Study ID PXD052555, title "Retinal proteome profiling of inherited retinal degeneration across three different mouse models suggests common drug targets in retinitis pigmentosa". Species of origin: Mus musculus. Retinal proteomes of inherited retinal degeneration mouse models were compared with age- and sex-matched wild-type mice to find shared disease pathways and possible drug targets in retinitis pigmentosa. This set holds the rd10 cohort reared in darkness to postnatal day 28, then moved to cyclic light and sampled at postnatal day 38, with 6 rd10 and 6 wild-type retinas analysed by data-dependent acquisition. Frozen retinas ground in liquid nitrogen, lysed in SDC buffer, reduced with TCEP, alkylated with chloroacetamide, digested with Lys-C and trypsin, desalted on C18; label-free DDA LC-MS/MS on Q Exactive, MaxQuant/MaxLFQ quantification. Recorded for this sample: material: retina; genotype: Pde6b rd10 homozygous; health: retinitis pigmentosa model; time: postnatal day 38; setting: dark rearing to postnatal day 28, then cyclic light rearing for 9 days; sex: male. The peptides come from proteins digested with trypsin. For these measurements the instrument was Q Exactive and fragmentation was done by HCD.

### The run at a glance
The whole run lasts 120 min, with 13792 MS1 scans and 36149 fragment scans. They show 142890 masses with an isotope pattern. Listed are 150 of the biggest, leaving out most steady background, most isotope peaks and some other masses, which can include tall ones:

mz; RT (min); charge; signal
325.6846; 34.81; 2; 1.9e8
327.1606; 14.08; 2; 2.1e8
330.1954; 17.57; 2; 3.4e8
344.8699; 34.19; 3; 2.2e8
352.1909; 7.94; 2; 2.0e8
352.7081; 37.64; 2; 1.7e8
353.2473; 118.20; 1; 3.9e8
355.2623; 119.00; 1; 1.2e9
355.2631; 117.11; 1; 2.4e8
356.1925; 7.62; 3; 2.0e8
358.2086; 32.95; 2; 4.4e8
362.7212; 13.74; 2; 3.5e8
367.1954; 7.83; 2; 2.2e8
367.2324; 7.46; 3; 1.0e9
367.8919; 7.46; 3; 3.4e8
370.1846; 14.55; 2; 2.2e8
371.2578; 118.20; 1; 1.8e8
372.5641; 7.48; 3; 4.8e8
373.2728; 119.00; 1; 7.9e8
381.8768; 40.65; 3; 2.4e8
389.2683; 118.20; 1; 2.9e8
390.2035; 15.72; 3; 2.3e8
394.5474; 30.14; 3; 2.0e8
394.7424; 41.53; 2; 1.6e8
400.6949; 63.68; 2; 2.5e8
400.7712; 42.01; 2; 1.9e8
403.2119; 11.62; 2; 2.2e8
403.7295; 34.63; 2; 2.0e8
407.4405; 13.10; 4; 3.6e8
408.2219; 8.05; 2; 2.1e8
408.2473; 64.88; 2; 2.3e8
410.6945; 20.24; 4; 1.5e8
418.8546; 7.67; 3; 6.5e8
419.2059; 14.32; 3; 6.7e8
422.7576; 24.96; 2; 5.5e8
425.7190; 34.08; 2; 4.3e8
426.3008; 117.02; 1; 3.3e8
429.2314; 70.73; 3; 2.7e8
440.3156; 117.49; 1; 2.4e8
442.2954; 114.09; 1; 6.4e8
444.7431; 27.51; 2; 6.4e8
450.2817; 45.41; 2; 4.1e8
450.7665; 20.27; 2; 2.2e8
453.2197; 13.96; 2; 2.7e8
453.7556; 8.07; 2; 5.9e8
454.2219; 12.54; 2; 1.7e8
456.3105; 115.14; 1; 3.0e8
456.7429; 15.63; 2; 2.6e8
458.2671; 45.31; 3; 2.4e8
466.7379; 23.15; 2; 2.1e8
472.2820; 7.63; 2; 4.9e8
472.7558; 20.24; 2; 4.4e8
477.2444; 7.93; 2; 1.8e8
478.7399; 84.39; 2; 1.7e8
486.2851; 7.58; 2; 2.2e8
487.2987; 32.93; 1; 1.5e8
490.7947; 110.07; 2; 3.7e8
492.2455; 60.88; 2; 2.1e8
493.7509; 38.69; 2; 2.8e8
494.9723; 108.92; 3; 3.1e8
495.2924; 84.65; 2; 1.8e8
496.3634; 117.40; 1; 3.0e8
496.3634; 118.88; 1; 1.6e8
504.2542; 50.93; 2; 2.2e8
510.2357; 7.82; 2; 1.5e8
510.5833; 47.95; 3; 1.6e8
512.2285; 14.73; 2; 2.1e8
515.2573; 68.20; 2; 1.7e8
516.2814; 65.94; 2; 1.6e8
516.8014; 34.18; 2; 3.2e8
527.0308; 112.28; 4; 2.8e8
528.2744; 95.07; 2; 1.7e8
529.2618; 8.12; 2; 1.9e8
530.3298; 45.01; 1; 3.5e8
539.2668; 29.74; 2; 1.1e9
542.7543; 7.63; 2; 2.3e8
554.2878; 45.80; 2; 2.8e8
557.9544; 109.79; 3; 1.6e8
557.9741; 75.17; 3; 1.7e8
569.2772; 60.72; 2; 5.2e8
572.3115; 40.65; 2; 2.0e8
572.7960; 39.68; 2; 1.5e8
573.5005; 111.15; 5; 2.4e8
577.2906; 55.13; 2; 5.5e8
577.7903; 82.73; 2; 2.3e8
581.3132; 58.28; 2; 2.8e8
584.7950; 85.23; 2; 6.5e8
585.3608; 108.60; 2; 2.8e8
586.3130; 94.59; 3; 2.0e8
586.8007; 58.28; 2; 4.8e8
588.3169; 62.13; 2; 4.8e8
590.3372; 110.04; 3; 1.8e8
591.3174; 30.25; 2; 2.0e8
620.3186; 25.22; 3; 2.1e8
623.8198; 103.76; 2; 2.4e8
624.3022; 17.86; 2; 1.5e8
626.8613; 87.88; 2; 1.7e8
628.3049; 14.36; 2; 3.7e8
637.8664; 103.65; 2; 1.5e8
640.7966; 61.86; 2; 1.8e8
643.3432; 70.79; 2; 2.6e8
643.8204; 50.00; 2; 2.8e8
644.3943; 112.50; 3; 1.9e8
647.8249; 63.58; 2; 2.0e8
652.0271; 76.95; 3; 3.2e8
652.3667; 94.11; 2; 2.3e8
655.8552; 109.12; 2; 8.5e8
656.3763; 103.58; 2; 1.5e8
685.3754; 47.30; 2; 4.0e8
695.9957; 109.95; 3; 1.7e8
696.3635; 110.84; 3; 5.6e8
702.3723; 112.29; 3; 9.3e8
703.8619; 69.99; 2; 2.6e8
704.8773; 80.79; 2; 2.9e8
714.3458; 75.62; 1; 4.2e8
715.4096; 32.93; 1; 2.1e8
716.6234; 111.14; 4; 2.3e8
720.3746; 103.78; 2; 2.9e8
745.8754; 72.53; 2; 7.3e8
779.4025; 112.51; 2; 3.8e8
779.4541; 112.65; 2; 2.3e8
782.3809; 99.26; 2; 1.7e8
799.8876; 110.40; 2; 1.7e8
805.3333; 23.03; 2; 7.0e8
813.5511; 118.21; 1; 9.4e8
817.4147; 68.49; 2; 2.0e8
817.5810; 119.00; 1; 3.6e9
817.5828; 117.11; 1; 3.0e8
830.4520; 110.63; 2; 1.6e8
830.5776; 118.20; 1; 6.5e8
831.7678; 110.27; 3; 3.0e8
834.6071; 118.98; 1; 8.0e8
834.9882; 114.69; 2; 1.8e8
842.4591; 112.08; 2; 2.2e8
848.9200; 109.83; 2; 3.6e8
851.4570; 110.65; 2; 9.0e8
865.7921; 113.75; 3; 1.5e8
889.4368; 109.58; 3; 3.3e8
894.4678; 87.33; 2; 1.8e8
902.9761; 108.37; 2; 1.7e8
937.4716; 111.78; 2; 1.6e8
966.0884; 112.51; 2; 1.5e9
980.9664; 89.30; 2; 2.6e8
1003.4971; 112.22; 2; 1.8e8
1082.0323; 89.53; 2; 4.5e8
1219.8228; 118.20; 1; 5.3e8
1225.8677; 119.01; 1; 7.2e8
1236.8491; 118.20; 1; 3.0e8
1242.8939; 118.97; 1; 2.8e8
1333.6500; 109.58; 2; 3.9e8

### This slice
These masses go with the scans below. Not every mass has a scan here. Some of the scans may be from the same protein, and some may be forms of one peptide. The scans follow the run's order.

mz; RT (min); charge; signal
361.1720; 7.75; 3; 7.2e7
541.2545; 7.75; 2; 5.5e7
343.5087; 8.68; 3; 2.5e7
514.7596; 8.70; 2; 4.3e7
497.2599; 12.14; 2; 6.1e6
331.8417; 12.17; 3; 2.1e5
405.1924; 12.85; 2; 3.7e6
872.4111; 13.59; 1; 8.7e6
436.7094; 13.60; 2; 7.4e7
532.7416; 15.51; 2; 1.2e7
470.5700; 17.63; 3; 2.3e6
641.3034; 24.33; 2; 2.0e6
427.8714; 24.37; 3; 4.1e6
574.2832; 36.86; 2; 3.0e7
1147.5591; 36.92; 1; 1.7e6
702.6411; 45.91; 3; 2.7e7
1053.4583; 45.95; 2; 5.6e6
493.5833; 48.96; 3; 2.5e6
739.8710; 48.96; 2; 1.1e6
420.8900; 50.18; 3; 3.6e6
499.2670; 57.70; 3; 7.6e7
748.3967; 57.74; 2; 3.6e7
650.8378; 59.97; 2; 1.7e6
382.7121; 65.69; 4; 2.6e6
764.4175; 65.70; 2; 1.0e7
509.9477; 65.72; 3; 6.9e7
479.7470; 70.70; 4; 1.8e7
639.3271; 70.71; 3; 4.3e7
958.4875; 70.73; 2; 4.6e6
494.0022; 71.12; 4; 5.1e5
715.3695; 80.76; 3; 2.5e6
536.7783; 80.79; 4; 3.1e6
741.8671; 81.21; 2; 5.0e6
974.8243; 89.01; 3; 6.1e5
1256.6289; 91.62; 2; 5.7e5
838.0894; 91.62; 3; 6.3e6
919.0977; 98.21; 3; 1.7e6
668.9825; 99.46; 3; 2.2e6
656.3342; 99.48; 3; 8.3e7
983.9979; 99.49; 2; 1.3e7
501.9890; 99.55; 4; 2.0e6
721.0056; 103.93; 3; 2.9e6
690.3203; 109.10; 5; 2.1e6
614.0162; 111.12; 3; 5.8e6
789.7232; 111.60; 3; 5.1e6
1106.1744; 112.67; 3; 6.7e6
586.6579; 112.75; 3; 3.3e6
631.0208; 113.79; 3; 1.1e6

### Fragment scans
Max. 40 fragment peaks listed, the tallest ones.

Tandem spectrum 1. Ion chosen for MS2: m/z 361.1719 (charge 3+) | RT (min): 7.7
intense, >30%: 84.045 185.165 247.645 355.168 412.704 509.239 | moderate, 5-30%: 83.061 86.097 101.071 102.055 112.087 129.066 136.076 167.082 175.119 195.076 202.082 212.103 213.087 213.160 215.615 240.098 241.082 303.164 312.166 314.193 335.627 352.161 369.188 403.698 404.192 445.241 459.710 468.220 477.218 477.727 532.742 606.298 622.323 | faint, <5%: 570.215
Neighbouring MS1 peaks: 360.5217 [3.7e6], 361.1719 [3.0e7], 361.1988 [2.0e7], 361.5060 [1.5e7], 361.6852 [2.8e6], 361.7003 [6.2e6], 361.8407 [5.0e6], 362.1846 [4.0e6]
Candidate: QESNEYRR
Assignment confidence: very strong
What each peak is:
y1: 175.119
y3++: 247.645
y4++: 312.166
y5++: 369.188
y6++: 412.704
y2-NH3: 314.193
y4-NH3: 606.298
y4-H2O++: 303.164
y6-H2O++: 403.698
y6-NH3++: 404.192
y7-H2O++: 468.220
b2-H2O: 240.098
b2-NH3: 241.082
b5-H2O: 570.215
a1: 101.071
precursor-H2O+++: 355.168
SN internal: 202.082
imm(E-H2O): 84.045
imm(E): 102.055
imm(R-NH3): 112.087
imm(Y): 136.076

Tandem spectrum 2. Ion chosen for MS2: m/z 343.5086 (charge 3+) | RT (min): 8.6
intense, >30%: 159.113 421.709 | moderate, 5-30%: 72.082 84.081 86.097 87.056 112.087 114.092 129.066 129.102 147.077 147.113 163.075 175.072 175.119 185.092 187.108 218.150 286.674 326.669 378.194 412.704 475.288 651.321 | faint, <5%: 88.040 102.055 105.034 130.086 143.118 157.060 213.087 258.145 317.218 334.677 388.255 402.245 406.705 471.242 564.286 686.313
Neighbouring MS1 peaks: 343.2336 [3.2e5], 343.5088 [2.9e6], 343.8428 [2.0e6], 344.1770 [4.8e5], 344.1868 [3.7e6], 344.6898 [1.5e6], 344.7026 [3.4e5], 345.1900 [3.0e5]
Candidate: SVSSSSYRR
Assignment confidence: very strong
What each peak is:
y1: 175.119
y5++: 334.677
y6++: 378.194
y7++: 421.709
y8++: 471.242
b2: 187.108
y4-NH3: 564.286
y5-NH3: 651.321
y7-H2O++: 412.704
a2: 159.113
SS-CO internal: 147.077
SS-H2O internal: 157.060
SS internal: 175.072
imm(V): 72.082
imm(R-NH3): 112.087

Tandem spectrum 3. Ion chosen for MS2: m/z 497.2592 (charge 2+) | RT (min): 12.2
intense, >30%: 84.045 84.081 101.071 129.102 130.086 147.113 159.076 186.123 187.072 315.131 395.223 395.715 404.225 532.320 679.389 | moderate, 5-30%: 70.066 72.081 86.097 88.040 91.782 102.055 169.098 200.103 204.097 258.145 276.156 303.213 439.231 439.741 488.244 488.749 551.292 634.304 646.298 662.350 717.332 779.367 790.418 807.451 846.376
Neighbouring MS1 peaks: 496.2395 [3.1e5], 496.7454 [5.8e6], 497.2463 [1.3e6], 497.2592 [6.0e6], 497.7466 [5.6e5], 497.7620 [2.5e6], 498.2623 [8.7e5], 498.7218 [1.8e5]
Candidate: DAQFTQRK
Assignment confidence: very strong
What each peak is:
y1: 147.113
y2: 303.213
y4: 532.320
y5: 679.389
y6: 807.451
y6++: 404.225
y7++: 439.741
b2: 187.072
b3: 315.131
y1-H2O: 129.102
y1-NH3: 130.086
y6-NH3: 790.418
y6-H2O++: 395.223
y6-NH3++: 395.715
a1: 88.040
a2: 159.076
precursor-NH3++: 488.749
AQ internal: 200.103
imm(Q-NH3): 84.045
imm(K-NH3): 84.081
imm(Q): 101.071

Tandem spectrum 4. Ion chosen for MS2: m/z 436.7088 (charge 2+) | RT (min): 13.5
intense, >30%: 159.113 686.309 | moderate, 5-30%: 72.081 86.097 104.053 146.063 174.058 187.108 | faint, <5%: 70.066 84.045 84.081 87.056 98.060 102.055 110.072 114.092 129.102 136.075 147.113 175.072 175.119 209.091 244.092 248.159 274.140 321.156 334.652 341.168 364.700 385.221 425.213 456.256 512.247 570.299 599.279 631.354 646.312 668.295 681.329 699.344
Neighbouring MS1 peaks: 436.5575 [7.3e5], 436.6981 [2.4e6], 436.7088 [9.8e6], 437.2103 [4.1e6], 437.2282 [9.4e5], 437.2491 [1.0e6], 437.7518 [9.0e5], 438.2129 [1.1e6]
Candidate: SVSSSSYR
Assignment confidence: very strong
What each peak is:
y1: 175.119
y3: 425.213
y4: 512.247
y5: 599.279
y6: 686.309
b2: 187.108
b3: 274.140
y2-NH3: 321.156
y6-H2O: 668.295
y6-H2O++: 334.652
a2: 159.113
SS internal: 175.072
imm(V): 72.081
imm(Y): 136.075

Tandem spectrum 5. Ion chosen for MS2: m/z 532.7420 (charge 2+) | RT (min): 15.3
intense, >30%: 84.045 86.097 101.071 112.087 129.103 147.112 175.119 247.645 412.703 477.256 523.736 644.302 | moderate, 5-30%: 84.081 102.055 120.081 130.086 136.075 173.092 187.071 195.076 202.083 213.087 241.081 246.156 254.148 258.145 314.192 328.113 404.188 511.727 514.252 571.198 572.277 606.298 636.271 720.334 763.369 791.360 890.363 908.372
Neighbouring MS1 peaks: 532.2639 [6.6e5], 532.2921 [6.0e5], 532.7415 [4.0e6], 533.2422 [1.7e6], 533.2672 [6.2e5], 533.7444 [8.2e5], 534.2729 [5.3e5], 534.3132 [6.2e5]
Candidate: [-17.0265]-QESNEYRR
Assignment confidence: very strong
What each peak is:
y1: 175.119
y6++: 412.703
b2: 241.081
b3: 328.113
b5: 571.198
b7: 890.363
y2-NH3: 314.192
y3-NH3: 477.256
y4-NH3: 606.298
y5-NH3: 720.334
y6-NH3++: 404.188
a1: 84.045
a2: 213.087
precursor-H2O++: 523.736
SN internal: 202.083
imm(Q): 101.071
imm(E): 102.055
imm(R-NH3): 112.087
imm(Y): 136.075

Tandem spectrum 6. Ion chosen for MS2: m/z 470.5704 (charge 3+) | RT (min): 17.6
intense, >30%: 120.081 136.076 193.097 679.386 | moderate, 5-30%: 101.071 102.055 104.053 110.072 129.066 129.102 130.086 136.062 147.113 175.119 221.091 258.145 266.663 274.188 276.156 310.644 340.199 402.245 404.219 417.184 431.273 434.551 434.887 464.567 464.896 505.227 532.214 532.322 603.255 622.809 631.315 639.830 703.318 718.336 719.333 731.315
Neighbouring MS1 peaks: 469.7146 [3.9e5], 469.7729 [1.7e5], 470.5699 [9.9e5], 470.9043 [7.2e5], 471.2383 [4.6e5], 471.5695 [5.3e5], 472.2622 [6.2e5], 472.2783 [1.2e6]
Relative to scan 3, this peptide measures about 416.19 Da heavier. Shared peaks include that scan's y1, y4 and y5. Moved by the same mass: scan 3's b2 to 603.255 (b5 here), b3 to 731.315 (b6 here).
Candidate: MERDAQFTQRK
Assignment confidence: very strong
What each peak is:
y1: 147.113
y3: 431.273
y4: 532.322
y4++: 266.663
y5: 679.386
y5++: 340.199
y10++: 639.830
b4: 532.214
b5: 603.255
b6: 731.315
y1-H2O: 129.102
y1-NH3: 130.086
y10-NH3++: 631.315
a6: 703.318
precursor-H2O+++: 464.567
precursor-NH3+++: 464.896
imm(Q): 101.071
imm(E): 102.055
imm(M): 104.053
imm(F): 120.081

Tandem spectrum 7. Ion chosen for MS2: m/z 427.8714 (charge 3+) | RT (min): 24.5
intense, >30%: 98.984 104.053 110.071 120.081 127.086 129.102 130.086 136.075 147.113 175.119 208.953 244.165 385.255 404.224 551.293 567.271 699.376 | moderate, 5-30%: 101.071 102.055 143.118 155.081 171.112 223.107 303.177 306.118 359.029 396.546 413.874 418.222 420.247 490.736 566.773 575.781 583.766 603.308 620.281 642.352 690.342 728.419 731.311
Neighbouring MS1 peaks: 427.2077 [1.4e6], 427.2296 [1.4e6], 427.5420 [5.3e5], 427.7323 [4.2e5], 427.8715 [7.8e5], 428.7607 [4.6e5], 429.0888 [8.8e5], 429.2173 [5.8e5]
Compared with scan 6, this peptide measures about 128.10 Da lighter. The peaks in common include scan 6's b6. Moved by the same mass, divided by the ion's charge: scan 6's y3 to 303.177 (y2 here), y4 to 404.224 (y3 here), y5 to 551.293 (y4 here), y10++ to 575.781 (y9++ here).
Candidate: MERDAQFTQR
Assignment confidence: very strong
What each peak is:
y1: 175.119
y2: 303.177
y3: 404.224
y4: 551.293
y9++: 575.781
b6: 731.311
y9-H2O++: 566.773
y9-NH3++: 567.271
imm(Q): 101.071
imm(E): 102.055
imm(M): 104.053
imm(F): 120.081

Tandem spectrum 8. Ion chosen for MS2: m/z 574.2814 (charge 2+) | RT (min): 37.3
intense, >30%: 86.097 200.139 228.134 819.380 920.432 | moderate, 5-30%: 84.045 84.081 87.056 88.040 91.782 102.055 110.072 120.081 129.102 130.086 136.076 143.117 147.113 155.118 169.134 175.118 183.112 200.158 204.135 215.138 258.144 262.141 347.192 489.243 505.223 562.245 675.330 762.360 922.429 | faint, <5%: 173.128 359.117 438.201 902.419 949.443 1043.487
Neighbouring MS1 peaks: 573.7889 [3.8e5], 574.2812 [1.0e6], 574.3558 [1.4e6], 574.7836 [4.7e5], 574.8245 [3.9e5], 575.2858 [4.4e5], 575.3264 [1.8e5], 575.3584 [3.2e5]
Candidate: NLTGSLGGGEDK
Assignment confidence: very strong
What each peak is:
y1: 147.113
y2: 262.141
y5: 505.223
y6: 562.245
y7: 675.330
y8: 762.360
y9: 819.380
y10: 920.432
b2: 228.134
y1-H2O: 129.102
y1-NH3: 130.086
y10-H2O: 902.419
a1: 87.056
a2: 200.139
LT internal: 215.138
GSL internal: 258.144
GGED internal: 359.117
imm(E-H2O): 84.045
imm(K-NH3): 84.081
imm(L/I): 86.097
imm(D): 88.040
imm(E): 102.055

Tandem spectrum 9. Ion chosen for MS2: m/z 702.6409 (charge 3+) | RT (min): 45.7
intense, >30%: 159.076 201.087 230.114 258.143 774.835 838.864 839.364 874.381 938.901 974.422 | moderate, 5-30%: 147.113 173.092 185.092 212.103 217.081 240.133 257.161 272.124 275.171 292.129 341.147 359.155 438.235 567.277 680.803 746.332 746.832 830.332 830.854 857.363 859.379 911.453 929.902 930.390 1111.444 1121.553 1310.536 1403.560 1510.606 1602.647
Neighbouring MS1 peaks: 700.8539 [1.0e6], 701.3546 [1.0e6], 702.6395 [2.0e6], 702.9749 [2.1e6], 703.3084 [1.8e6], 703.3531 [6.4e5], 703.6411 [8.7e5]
Candidate: SAAEAQGMSREEYEEYQK
Assignment confidence: very strong
What each peak is:
y1: 147.113
y2: 275.171
y3: 438.235
y4: 567.277
y6: 859.379
y10++: 680.803
y12++: 774.835
y13++: 838.864
y14++: 874.381
y15++: 938.901
y16++: 974.422
b2: 159.076
b3: 230.114
b4: 359.155
y2-H2O: 257.161
y2-NH3: 258.143
y15-H2O++: 929.902
y15-NH3++: 930.390
b3-H2O: 212.103
b4-H2O: 341.147
AE-CO internal: 173.092
AE internal: 201.087
AAE internal: 272.124
YQ internal: 292.129
y13++ iso1: 839.364

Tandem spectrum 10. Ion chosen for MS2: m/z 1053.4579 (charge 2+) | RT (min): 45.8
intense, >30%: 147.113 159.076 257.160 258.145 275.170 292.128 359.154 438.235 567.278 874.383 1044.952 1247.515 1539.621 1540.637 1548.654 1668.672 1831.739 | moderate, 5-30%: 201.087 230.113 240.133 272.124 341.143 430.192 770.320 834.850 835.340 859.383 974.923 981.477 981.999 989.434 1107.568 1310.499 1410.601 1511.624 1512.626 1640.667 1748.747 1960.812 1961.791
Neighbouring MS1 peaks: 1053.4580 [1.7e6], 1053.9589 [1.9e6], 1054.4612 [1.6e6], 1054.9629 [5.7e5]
Same neutral mass as scan 9, in a different charge state and at about the same time. Shared peaks include scan 9's b3, b4, y1, y2, y3, y4, y6 and y14++.
Candidate: SAAEAQGMSREEYEEYQK
Assignment confidence: very strong
What each peak is:
y1: 147.113
y2: 275.170
y3: 438.235
y4: 567.278
y6: 859.383
y12: 1548.654
y14++: 874.383
b2: 159.076
b3: 230.113
b4: 359.154
b5: 430.192
b10: 989.434
b12: 1247.515
b13: 1410.601
b14: 1539.621
b14++: 770.320
b15: 1668.672
b15++: 834.850
b16: 1831.739
y2-H2O: 257.160
y2-NH3: 258.145
b4-H2O: 341.143
precursor-NH3++: 1044.952
AE internal: 201.087
AAE internal: 272.124
YQ internal: 292.128
b14 iso1: 1540.637

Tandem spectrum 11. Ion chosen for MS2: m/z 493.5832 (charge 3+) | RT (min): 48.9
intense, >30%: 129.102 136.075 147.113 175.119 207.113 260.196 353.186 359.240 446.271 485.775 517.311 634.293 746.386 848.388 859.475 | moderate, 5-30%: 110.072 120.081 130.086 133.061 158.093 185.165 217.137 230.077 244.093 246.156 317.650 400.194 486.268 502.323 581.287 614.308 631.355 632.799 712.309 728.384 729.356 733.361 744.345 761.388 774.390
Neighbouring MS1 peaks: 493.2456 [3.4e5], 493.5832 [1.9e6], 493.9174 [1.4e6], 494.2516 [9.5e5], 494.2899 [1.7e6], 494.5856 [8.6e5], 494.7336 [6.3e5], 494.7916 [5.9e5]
Candidate: SFRQDVDNASLAR
Assignment confidence: very strong
What each peak is:
y1: 175.119
y2: 246.156
y3: 359.240
y4: 446.271
y5: 517.311
y6: 631.355
b5: 634.293
b5++: 317.650
b6: 733.361
b7: 848.388
y1-NH3: 158.093
y7-NH3: 729.356
y11-NH3++: 614.308
a2: 207.113
DN internal: 230.077
QD internal: 244.093
RQD internal: 400.194
imm(F): 120.081

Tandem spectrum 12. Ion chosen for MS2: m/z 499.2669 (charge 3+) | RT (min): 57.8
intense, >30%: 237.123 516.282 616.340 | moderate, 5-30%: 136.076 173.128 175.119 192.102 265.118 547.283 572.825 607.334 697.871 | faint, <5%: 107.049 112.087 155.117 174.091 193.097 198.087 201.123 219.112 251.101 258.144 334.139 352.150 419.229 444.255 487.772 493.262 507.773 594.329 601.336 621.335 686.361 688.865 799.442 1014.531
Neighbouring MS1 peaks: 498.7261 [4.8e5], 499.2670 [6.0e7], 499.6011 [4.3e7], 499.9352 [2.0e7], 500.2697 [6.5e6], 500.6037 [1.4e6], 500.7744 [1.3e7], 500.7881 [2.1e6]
Candidate: TYSLGSALRPSTSR
Assignment confidence: very strong
What each peak is:
y1: 175.119
y5: 547.283
y8++: 444.255
y9++: 487.772
y10++: 516.282
y11++: 572.825
y12++: 616.340
y13++: 697.871
b2: 265.118
b3: 352.150
y6-NH3: 686.361
y7-NH3: 799.442
y10-NH3: 1014.531
y10-NH3++: 507.773
y12-H2O++: 607.334
y13-H2O++: 688.865
b3-H2O: 334.139
a2: 237.123
precursor-H2O+++: 493.262
SL-CO internal: 173.128
SL internal: 201.123
YS internal: 251.101
SLG internal: 258.144
imm(R-NH3): 112.087
imm(Y): 136.076

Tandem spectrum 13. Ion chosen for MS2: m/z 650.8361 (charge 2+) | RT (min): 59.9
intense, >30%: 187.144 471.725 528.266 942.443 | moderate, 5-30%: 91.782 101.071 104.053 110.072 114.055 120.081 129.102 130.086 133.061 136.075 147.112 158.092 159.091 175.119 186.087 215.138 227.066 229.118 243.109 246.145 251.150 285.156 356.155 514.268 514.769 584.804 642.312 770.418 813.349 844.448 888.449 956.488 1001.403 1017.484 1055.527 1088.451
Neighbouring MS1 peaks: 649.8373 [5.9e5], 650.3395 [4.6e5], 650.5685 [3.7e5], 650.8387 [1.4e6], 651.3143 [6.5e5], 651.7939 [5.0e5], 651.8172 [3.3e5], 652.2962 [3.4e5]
Candidate: HLREYQDLLN
Assignment confidence: moderate
What each peak is:
y1: 133.061
y2: 246.145
b2: 251.150
b7: 942.443
b7++: 471.725
b8: 1055.527
b8++: 528.266
b9++: 584.804
y2-NH3: 229.118
imm(Q): 101.071
imm(H): 110.072
imm(Y): 136.075

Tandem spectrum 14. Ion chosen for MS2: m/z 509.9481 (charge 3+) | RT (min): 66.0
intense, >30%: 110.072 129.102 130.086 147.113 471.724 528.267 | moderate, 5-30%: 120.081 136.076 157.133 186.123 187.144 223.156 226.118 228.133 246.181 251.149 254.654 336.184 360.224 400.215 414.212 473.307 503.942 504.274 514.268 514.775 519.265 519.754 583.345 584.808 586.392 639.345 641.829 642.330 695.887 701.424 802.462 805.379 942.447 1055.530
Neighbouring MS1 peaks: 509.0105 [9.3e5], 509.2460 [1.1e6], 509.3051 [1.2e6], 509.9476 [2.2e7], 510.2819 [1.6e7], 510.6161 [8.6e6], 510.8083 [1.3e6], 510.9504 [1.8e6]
Candidate: HLREYQDLLNVK
Assignment confidence: very strong
What each peak is:
y1: 147.113
y2: 246.181
y3: 360.224
y4: 473.307
y5: 586.392
y6: 701.424
y10++: 639.345
y11++: 695.887
b2: 251.149
b6++: 414.212
b7: 942.447
b7++: 471.724
b8: 1055.530
b8++: 528.267
b9++: 584.808
b10++: 641.829
y1-H2O: 129.102
y1-NH3: 130.086
b4-NH3: 519.265
b8-NH3++: 519.754
a2: 223.156
precursor-H2O+++: 503.942
precursor-NH3+++: 504.274
LN internal: 228.133
imm(H): 110.072
imm(Y): 136.076
b10++ iso1: 642.330

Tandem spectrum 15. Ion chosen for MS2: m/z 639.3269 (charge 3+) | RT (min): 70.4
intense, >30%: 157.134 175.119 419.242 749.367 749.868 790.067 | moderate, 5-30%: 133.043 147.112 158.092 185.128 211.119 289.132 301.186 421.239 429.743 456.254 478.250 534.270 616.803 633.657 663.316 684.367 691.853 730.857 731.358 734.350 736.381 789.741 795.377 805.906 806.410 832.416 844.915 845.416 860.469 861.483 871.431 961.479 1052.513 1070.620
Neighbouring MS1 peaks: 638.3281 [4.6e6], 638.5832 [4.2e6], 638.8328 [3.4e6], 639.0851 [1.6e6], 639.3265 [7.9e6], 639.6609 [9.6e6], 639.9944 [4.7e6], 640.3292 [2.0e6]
Candidate: ARVEVERDNLAEDIMR
Assignment confidence: very strong
What each peak is:
y1: 175.119
y3: 419.242
y4: 534.270
y5: 663.316
y6: 734.350
y8: 961.479
y10++: 616.803
y12++: 730.857
y13++: 795.377
y14++: 844.915
b4: 456.254
b6: 684.367
b8++: 478.250
b12++: 691.853
b13++: 749.367
b14++: 805.906
b15++: 871.431
y1-NH3: 158.092
y2-NH3: 289.132
b2-NH3: 211.119
b9-NH3: 1052.513
precursor-NH3+++: 633.657
LA-CO internal: 157.134
LA internal: 185.128
y12++ iso1: 731.358
b13++ iso1: 749.868
b14++ iso1: 806.410
y14++ iso1: 845.416

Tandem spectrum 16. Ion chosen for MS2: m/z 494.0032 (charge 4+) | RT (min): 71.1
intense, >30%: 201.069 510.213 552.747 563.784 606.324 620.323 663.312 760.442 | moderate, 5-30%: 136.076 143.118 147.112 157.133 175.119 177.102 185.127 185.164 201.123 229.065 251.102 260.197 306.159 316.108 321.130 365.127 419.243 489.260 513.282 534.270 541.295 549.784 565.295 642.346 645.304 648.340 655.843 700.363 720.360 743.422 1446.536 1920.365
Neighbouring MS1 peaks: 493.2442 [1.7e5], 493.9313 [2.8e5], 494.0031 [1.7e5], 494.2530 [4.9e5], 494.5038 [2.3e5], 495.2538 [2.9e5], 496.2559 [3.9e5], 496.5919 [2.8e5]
Candidate: [+57.0215]-ARVEVERDNLAEDIMR
Assignment confidence: weak
Other candidates: ARVE[+57.0215]VERDNLAEDIMR (very weak)
What each peak is for the leading candidate:
y1: 175.119
y2: 306.159
y3: 419.243
y4: 534.270
y5: 663.312
b4: 513.282
b9++: 563.784
b10++: 620.323
b11++: 655.843
b12++: 720.360
y5-H2O: 645.304

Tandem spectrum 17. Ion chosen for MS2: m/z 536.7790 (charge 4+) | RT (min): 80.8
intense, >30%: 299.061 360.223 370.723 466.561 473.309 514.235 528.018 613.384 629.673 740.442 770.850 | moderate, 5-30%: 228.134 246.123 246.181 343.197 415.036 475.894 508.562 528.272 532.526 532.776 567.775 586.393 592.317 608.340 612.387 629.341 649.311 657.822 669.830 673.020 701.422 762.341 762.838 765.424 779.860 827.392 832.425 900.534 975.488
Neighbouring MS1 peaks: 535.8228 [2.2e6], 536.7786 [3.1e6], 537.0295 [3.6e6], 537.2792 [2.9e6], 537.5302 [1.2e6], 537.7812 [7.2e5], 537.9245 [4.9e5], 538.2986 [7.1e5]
Against scan 14, this peptide measures about 616.26 Da heavier. The peaks in common include that scan's y2, y3, y4, y5 and y6. Moved by the same mass, divided by the ion's charge: that scan's b7++ to 779.860 (b12++ here).
Candidate: EEMARHLREYQDLLNVK
Assignment confidence: strong
What each peak is:
y2: 246.181
y3: 360.223
y4: 473.309
y5: 586.393
y6: 701.422
y15+++: 629.341
b12++: 779.860
y3-NH3: 343.197
b9-H2O++: 567.775
b10-H2O++: 649.311
b12-H2O++: 770.850
b13-H2O++: 827.392
precursor-NH3++++: 532.526
precursor-NH3++++ iso1: 532.776
y15+++ iso1: 629.673

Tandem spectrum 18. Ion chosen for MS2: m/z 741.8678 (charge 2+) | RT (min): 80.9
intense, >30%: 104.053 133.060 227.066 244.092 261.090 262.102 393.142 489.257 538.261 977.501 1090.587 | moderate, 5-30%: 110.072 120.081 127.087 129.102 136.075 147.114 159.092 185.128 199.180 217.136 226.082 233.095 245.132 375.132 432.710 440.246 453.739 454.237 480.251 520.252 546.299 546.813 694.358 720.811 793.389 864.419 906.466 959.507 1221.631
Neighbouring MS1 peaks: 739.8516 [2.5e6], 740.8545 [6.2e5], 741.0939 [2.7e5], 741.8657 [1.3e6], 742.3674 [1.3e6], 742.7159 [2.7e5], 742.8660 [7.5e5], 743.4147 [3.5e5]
Candidate: IGEHTPSALAIMEN
Assignment confidence: very strong
What each peak is:
y1: 133.060
y2: 262.102
y3: 393.142
b5: 538.261
b8: 793.389
b9: 906.466
b9++: 453.739
b10: 977.501
b10++: 489.257
b11: 1090.587
b12: 1221.631
y2-H2O: 244.092
y3-H2O: 375.132
b5-H2O: 520.252
b10-H2O: 959.507
b10-H2O++: 480.251
AL internal: 185.128
IM-CO internal: 217.136
ME-CO internal: 233.095
IM internal: 245.132
ME internal: 261.090
imm(M): 104.053
imm(H): 110.072

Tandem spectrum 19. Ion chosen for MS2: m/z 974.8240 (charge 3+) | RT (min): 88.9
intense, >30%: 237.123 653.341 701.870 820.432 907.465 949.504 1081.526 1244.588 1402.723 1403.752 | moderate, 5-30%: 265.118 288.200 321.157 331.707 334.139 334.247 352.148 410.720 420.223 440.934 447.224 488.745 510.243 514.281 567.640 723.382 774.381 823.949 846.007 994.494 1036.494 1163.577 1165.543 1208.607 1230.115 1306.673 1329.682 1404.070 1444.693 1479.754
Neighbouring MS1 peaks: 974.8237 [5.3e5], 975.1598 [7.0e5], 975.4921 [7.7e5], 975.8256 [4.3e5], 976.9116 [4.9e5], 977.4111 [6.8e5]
Candidate: TYSLGSALRPSTSRSLYSSSPGGAYVTR selected as M+1
Assignment confidence: strong
What each peak is:
y7: 723.382
y8: 820.432
y8++: 410.720
y9: 907.465
y10: 994.494
y11: 1081.526
y12: 1244.588
y14: 1444.693
b2: 265.118
b3: 352.148
b9: 949.504
y10-H2O++: 488.745
b3-H2O: 334.139
b4-H2O: 447.224
b15-NH3++: 774.381
a2: 237.123

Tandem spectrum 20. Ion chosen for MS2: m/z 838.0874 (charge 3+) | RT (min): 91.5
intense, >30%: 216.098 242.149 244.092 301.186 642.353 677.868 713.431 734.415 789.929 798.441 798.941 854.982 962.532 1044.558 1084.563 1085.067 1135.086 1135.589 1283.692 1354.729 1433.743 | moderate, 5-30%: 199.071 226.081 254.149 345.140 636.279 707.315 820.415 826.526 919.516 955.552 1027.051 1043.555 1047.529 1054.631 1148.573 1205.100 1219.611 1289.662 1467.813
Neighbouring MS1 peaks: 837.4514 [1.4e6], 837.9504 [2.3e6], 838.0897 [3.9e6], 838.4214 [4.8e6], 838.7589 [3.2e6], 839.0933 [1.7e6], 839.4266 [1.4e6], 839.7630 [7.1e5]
Candidate: NETDESQIQLAGGDVELPRELAK
Assignment confidence: very strong
What each peak is:
y6: 713.431
y8: 955.552
y9: 1054.631
y12: 1283.692
y12++: 642.353
y13: 1354.729
y13++: 677.868
y14: 1467.813
y14++: 734.415
y15++: 798.441
y16++: 854.982
y18++: 962.532
y19++: 1027.051
y20++: 1084.563
y21++: 1135.086
b2: 244.092
b3: 345.140
y15-NH3++: 789.929
b2-H2O: 226.081
a2: 216.098
QI internal: 242.149
y15++ iso1: 798.941
y20++ iso1: 1085.067
y21++ iso1: 1135.589

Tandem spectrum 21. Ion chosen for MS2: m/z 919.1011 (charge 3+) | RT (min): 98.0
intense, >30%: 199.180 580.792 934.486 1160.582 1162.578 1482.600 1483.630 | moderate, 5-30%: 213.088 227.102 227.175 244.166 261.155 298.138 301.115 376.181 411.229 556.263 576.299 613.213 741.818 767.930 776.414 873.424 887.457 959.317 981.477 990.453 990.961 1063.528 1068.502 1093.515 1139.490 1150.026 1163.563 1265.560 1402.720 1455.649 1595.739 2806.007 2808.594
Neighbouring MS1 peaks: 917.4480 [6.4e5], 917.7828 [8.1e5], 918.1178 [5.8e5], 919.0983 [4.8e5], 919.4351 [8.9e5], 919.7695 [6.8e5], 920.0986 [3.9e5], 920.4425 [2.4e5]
Candidate: LIDDYGVEEEPAELPEGTSLTVDNK with a sodium ion in place of a proton (+21.982 Da); the site is not settled
Assignment confidence: strong
What each peak is:
y2: 261.155
y3: 376.181
y5: 576.299
y7: 776.414
y9: 934.486
y10: 1063.528
y11: 1160.582
y11++: 580.792
y13: 1402.720
y18++: 990.453
y20++: 1068.502
y21++: 1150.026
b2: 227.175
b13: 1482.600
a2: 199.180
EP internal: 227.102
EPA internal: 298.138
y18++ iso1: 990.961

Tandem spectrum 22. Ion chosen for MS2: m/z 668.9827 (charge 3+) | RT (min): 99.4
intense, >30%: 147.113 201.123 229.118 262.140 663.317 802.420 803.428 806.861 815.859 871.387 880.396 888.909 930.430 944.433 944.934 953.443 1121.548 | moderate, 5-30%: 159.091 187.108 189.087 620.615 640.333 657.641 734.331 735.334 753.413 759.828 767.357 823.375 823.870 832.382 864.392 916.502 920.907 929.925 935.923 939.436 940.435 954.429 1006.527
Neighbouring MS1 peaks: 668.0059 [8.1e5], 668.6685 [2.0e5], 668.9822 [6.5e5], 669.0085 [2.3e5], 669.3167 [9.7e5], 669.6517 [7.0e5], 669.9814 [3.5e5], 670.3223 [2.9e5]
Candidate: VELQELNDRFANYIDK with a calcium ion in place of two protons (+37.947 Da) (unlocalised)
Assignment confidence: strong
What each peak is:
y1: 147.113
y2: 262.140
y13++: 832.382
y14++: 888.909
y15++: 953.443
b2: 229.118
b7: 864.392
b12++: 734.331
b13++: 815.859
b15++: 929.925
y12-NH3++: 759.828
y13-H2O++: 823.375
y13-NH3++: 823.870
y14-NH3++: 880.396
y15-H2O++: 944.433
y15-NH3++: 944.934
b13-H2O++: 806.861
b15-H2O++: 920.907
a2: 201.123
precursor-NH3+++: 663.317
b15++ iso1: 930.430

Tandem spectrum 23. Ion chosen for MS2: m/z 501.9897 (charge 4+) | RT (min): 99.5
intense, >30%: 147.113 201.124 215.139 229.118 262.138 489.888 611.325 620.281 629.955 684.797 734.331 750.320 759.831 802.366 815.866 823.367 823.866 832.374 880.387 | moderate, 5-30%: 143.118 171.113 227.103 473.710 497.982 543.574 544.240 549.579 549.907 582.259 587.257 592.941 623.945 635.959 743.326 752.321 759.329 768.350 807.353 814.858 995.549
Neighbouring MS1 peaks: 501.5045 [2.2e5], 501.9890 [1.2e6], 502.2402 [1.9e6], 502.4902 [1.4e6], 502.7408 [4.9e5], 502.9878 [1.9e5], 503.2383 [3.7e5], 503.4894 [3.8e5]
The same neutral mass as scan 22, at another charge and at about the same time. Recurring here: scan 22's b2, b12++, b13++, y1, y2 and y13++.
Candidate: VELQELNDRFANYIDK and a calcium ion in place of two protons (+37.947 Da), position not fixed by the fragments
Assignment confidence: strong
What each peak is:
y1: 147.113
y2: 262.138
y12++: 768.350
y13++: 832.374
y14+++: 592.941
y15+++: 635.959
b2: 229.118
b6: 750.320
b12++: 734.331
b13++: 815.866
y12-H2O++: 759.329
y12-NH3++: 759.831
y13-H2O++: 823.367
y13-NH3++: 823.866
y14-NH3++: 880.387
b13-NH3++: 807.353
a2: 201.124

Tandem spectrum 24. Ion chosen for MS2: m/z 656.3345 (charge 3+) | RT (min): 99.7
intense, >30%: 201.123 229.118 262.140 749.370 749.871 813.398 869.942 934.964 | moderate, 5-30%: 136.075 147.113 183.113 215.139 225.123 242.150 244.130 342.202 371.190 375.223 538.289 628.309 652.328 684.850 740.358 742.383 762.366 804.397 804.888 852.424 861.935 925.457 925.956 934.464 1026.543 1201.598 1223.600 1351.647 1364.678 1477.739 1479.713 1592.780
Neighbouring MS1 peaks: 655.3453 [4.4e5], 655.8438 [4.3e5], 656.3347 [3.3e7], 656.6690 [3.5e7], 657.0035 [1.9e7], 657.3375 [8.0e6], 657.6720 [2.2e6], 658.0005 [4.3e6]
Compared with scan 22, the neutral mass is about 37.94 Da lighter. Recurring here: that scan's b2, y1 and y2. Shifted by that mass, divided by the ion's charge: that scan's y13++ to 813.398, y14++ to 869.942, y15++ to 934.464.
Candidate: VELQELNDRFANYIDK
Assignment confidence: very strong
What each peak is:
y1: 147.113
y2: 262.140
y3: 375.223
y4: 538.289
y5: 652.328
y8: 1026.543
y10++: 628.309
y11++: 684.850
y12++: 749.370
y13++: 813.398
y14++: 869.942
y15++: 934.464
b2: 229.118
b3: 342.202
b13: 1592.780
y2-H2O: 244.130
y7-H2O: 852.424
y12-H2O: 1479.713
y12-H2O++: 740.358
y13-H2O++: 804.397
y13-NH3++: 804.888
y15-H2O++: 925.457
y15-NH3++: 925.956
a2: 201.123
LQ internal: 242.150
ELQ internal: 371.190
imm(Y): 136.075
y12++ iso1: 749.871
y15++ iso1: 934.964

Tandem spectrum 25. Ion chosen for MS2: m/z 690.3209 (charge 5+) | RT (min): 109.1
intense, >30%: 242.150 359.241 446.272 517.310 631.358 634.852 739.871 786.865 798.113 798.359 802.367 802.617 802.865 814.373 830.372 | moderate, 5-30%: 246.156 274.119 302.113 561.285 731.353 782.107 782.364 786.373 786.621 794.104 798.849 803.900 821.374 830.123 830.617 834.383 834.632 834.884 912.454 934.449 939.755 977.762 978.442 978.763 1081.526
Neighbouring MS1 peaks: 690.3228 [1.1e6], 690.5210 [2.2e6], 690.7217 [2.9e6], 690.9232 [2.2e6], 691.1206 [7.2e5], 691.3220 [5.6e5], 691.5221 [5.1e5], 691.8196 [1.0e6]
Candidate: LQEEM[+15.9949]LQREEAESTLQSFRQDVDNASLAR plus a calcium ion in place of two protons (+37.947 Da), site not determined
Assignment confidence: weak
What each peak is:
y2: 246.156
y3: 359.241
y4: 446.272
y5: 517.310
y6: 631.358
y13++: 739.871
y14++: 803.900
y24+++: 934.449
b2: 242.150
b23+++: 939.755
b24+++: 977.762
y13-NH3++: 731.353

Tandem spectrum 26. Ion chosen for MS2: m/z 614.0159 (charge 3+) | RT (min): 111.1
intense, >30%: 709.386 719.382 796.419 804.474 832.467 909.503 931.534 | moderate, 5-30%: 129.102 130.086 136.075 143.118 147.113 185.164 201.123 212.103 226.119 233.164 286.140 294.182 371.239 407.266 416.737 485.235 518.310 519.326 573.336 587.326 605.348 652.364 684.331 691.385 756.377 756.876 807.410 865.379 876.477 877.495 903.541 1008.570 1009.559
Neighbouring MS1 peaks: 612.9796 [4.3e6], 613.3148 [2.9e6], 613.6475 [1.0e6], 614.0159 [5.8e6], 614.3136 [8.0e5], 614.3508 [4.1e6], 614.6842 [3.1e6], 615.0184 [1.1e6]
Candidate: RTLFSNIVLSGGSTLFK
Assignment confidence: very strong
What each peak is:
y1: 147.113
y2: 294.182
y3: 407.266
y6: 652.364
y7: 709.386
y8: 796.419
y9: 909.503
y10: 1008.570
b3: 371.239
b4: 518.310
b6: 719.382
b7: 832.467
b7++: 416.737
b8: 931.534
y1-H2O: 129.102
y1-NH3: 130.086
b5-H2O: 587.326
a6: 691.385
a7: 804.474
a8: 903.541
LS internal: 201.123

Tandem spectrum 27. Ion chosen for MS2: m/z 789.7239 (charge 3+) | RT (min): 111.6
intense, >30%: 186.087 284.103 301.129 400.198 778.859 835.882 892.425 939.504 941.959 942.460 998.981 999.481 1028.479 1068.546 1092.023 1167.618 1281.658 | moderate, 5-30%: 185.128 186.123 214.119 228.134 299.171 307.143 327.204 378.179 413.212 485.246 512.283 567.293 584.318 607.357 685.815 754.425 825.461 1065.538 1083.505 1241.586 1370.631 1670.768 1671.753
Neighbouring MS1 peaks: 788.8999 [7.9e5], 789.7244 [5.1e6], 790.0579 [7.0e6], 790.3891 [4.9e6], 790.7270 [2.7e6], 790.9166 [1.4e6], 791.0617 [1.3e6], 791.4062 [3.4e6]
Candidate: AIWNVINWENVTERYTAC[+57.0215]K
Assignment confidence: very strong
What each peak is:
y2: 307.143
y3: 378.179
y8: 1028.479
y10: 1241.586
y11: 1370.631
y11++: 685.815
y12++: 778.859
y13: 1670.768
y13++: 835.882
y14++: 892.425
y15++: 941.959
y16++: 998.981
y17++: 1092.023
b2: 185.128
b4: 485.246
b5: 584.318
y17-NH3++: 1083.505
b5-NH3: 567.293
NV-CO internal: 186.123
NV internal: 214.119
IN internal: 228.134
WN internal: 301.129
NVI internal: 327.204
WNV internal: 400.198
y15++ iso1: 942.460
y16++ iso1: 999.481

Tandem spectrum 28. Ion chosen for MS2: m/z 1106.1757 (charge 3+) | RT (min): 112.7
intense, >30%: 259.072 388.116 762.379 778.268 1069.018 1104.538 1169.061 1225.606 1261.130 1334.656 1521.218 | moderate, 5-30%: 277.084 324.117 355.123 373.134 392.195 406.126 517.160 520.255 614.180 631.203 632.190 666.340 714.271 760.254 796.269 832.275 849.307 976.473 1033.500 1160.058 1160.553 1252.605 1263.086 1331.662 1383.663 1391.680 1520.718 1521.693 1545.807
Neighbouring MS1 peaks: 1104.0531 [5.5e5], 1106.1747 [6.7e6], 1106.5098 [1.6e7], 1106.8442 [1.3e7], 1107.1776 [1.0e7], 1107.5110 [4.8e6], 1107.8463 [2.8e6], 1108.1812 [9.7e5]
Candidate: EM[+15.9949]EENFALEAANYQDTIGRLQDEIQNMK
Assignment confidence: very strong
What each peak is:
y3: 392.195
y4: 520.255
y6: 762.379
y11: 1331.662
y11++: 666.340
y13: 1545.807
y16++: 976.473
y17++: 1033.500
y18++: 1069.018
y19++: 1104.538
y20++: 1169.061
y21++: 1225.606
y22++: 1261.130
y23++: 1334.656
y24++: 1391.680
y26++: 1520.718
b2: 277.084
b3: 406.126
y20-H2O++: 1160.058
y20-NH3++: 1160.553
y22-NH3++: 1252.605
b2-H2O: 259.072
b3-H2O: 388.116
b4-H2O: 517.160
b5-H2O: 631.203
b5-NH3: 632.190
b6-H2O: 778.268
b7-H2O: 849.307
EEN-H2O internal: 355.123
EEN internal: 373.134
y26++ iso1: 1521.218

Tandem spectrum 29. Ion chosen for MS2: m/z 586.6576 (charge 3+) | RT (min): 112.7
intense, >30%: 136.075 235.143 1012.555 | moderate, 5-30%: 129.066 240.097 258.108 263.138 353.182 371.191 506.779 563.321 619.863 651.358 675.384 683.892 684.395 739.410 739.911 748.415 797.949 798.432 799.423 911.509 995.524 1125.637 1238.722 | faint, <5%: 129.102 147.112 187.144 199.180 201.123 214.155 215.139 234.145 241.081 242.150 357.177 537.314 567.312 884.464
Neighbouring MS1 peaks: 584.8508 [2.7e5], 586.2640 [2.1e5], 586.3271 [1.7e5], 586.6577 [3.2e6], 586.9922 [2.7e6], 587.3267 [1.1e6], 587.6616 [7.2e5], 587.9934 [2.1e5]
Candidate: YVEQLLTLFNRFSK
Assignment confidence: very strong
What each peak is:
y1: 147.112
y2: 234.145
y4: 537.314
y5: 651.358
y6: 798.432
y7: 911.509
y8: 1012.555
y8++: 506.779
y9: 1125.637
y9++: 563.321
y10: 1238.722
y10++: 619.863
y11++: 683.892
y12++: 748.415
y13++: 797.949
b2: 263.138
y1-H2O: 129.102
y8-NH3: 995.524
y11-NH3++: 675.384
y12-H2O++: 739.410
a2: 235.143
LT-CO internal: 187.144
QL-CO internal: 214.155
LT internal: 215.139
EQ-H2O internal: 240.097
QL internal: 242.150
EQ internal: 258.108
EQL-H2O internal: 353.182
VEQ internal: 357.177
EQL internal: 371.191
imm(Y): 136.075
y11++ iso1: 684.395
y12-H2O++ iso1: 739.911

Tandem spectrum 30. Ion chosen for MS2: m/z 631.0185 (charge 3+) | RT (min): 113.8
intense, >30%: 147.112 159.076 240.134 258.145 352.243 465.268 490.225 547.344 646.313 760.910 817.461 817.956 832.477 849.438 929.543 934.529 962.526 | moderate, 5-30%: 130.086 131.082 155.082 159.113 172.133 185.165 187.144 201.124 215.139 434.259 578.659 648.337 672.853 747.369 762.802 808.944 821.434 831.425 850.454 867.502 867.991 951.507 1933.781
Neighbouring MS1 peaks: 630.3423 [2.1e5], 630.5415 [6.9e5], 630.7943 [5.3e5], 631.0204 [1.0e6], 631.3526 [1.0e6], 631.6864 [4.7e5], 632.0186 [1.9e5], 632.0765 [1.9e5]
Candidate: no confident match

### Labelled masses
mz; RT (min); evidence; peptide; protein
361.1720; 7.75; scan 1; QESNEYRR; Vim
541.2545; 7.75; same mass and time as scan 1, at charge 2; QESNEYRR; Vim
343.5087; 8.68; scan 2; SVSSSSYRR; Vim
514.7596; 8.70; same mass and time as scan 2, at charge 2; SVSSSSYRR; Vim
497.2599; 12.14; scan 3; DAQFTQRK; Cplx3
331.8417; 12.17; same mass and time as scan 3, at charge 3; DAQFTQRK; Cplx3
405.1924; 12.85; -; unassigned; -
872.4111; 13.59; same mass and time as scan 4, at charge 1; SVSSSSYR; Vim
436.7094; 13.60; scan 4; SVSSSSYR; Vim
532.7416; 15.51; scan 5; [-17.0265]-QESNEYRR; Vim
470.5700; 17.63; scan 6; MERDAQFTQRK; Cplx3
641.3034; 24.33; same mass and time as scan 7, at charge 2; MERDAQFTQR; Cplx3
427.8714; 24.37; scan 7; MERDAQFTQR; Cplx3
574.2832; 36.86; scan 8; NLTGSLGGGEDK; Cplx3
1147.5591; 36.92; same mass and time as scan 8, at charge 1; NLTGSLGGGEDK; Cplx3
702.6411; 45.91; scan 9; SAAEAQGMSREEYEEYQK; Cplx3
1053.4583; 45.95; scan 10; SAAEAQGMSREEYEEYQK; Cplx3
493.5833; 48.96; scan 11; SFRQDVDNASLAR; Vim
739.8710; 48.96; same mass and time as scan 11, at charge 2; SFRQDVDNASLAR; Vim
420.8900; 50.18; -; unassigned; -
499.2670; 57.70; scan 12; TYSLGSALRPSTSR; Vim
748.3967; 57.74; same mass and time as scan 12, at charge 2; TYSLGSALRPSTSR; Vim
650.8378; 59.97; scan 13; HLREYQDLLN (uncertain); Vim (or a close relative), if the peptide is right
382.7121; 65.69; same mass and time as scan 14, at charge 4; HLREYQDLLNVK; Vim (or a close relative)
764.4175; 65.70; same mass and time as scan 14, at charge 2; HLREYQDLLNVK; Vim (or a close relative)
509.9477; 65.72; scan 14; HLREYQDLLNVK; Vim (or a close relative)
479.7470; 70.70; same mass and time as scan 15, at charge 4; ARVEVERDNLAEDIMR; Vim
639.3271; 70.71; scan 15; ARVEVERDNLAEDIMR; Vim
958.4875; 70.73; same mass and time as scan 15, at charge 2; ARVEVERDNLAEDIMR; Vim
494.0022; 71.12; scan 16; [+57.0215]-ARVEVERDNLAEDIMR (only a guess); Vim, if the peptide is right
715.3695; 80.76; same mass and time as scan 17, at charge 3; EEMARHLREYQDLLNVK; Vim
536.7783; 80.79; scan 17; EEMARHLREYQDLLNVK; Vim
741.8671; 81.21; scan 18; IGEHTPSALAIMEN; Aldoa
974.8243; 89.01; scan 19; TYSLGSALRPSTSRSLYSSSPGGAYVTR selected as M+1; Vim
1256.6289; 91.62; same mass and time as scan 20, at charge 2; NETDESQIQLAGGDVELPRELAK; Cplx3
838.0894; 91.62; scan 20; NETDESQIQLAGGDVELPRELAK; Cplx3
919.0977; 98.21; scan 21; LIDDYGVEEEPAELPEGTSLTVDNK + a sodium ion in place of a proton (+21.982 Da) (site open); Pura
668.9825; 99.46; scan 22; VELQELNDRFANYIDK plus a calcium ion in place of two protons (+37.947 Da), site not determined; Vim
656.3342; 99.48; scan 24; VELQELNDRFANYIDK; Vim
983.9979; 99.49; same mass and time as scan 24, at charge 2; VELQELNDRFANYIDK; Vim
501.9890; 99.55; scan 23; VELQELNDRFANYIDK, carrying a calcium ion in place of two protons (+37.947 Da) at an undetermined site; Vim
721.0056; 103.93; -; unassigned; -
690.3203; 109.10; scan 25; LQEEM[+15.9949]LQREEAESTLQSFRQDVDNASLAR and a calcium ion in place of two protons (+37.947 Da), position not fixed by the fragments (only a guess); Vim, if the peptide is right
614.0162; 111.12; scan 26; RTLFSNIVLSGGSTLFK; Actr1a (or a close relative)
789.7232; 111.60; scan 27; AIWNVINWENVTERYTAC[+57.0215]K; Sod2
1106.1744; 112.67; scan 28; EM[+15.9949]EENFALEAANYQDTIGRLQDEIQNMK; Vim
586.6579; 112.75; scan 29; YVEQLLTLFNRFSK; Cul5
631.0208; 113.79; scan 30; unassigned; -

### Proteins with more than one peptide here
- Scans 1, 2, 4, 5, 11, 12, 14, 15, 17, 19, 22, 23, 24 and 28: 11 peptides of Vimentin (Vim, P20152). These scans cover residues 5-13, 37-64, 105-120, 169-184, 205-217, 314-321 and 346-390 of its 466 residues. 1 of the peptides could also come from a close relative. Scans 13, 16 and 25 may belong here too.
- Scans 3, 6, 7, 8, 9, 10 and 20: 6 peptides of Complexin-3 (Cplx3, Q8R1B5). These scans cover residues 15-26, 32-49, 56-66 and 85-107 of its 158 residues.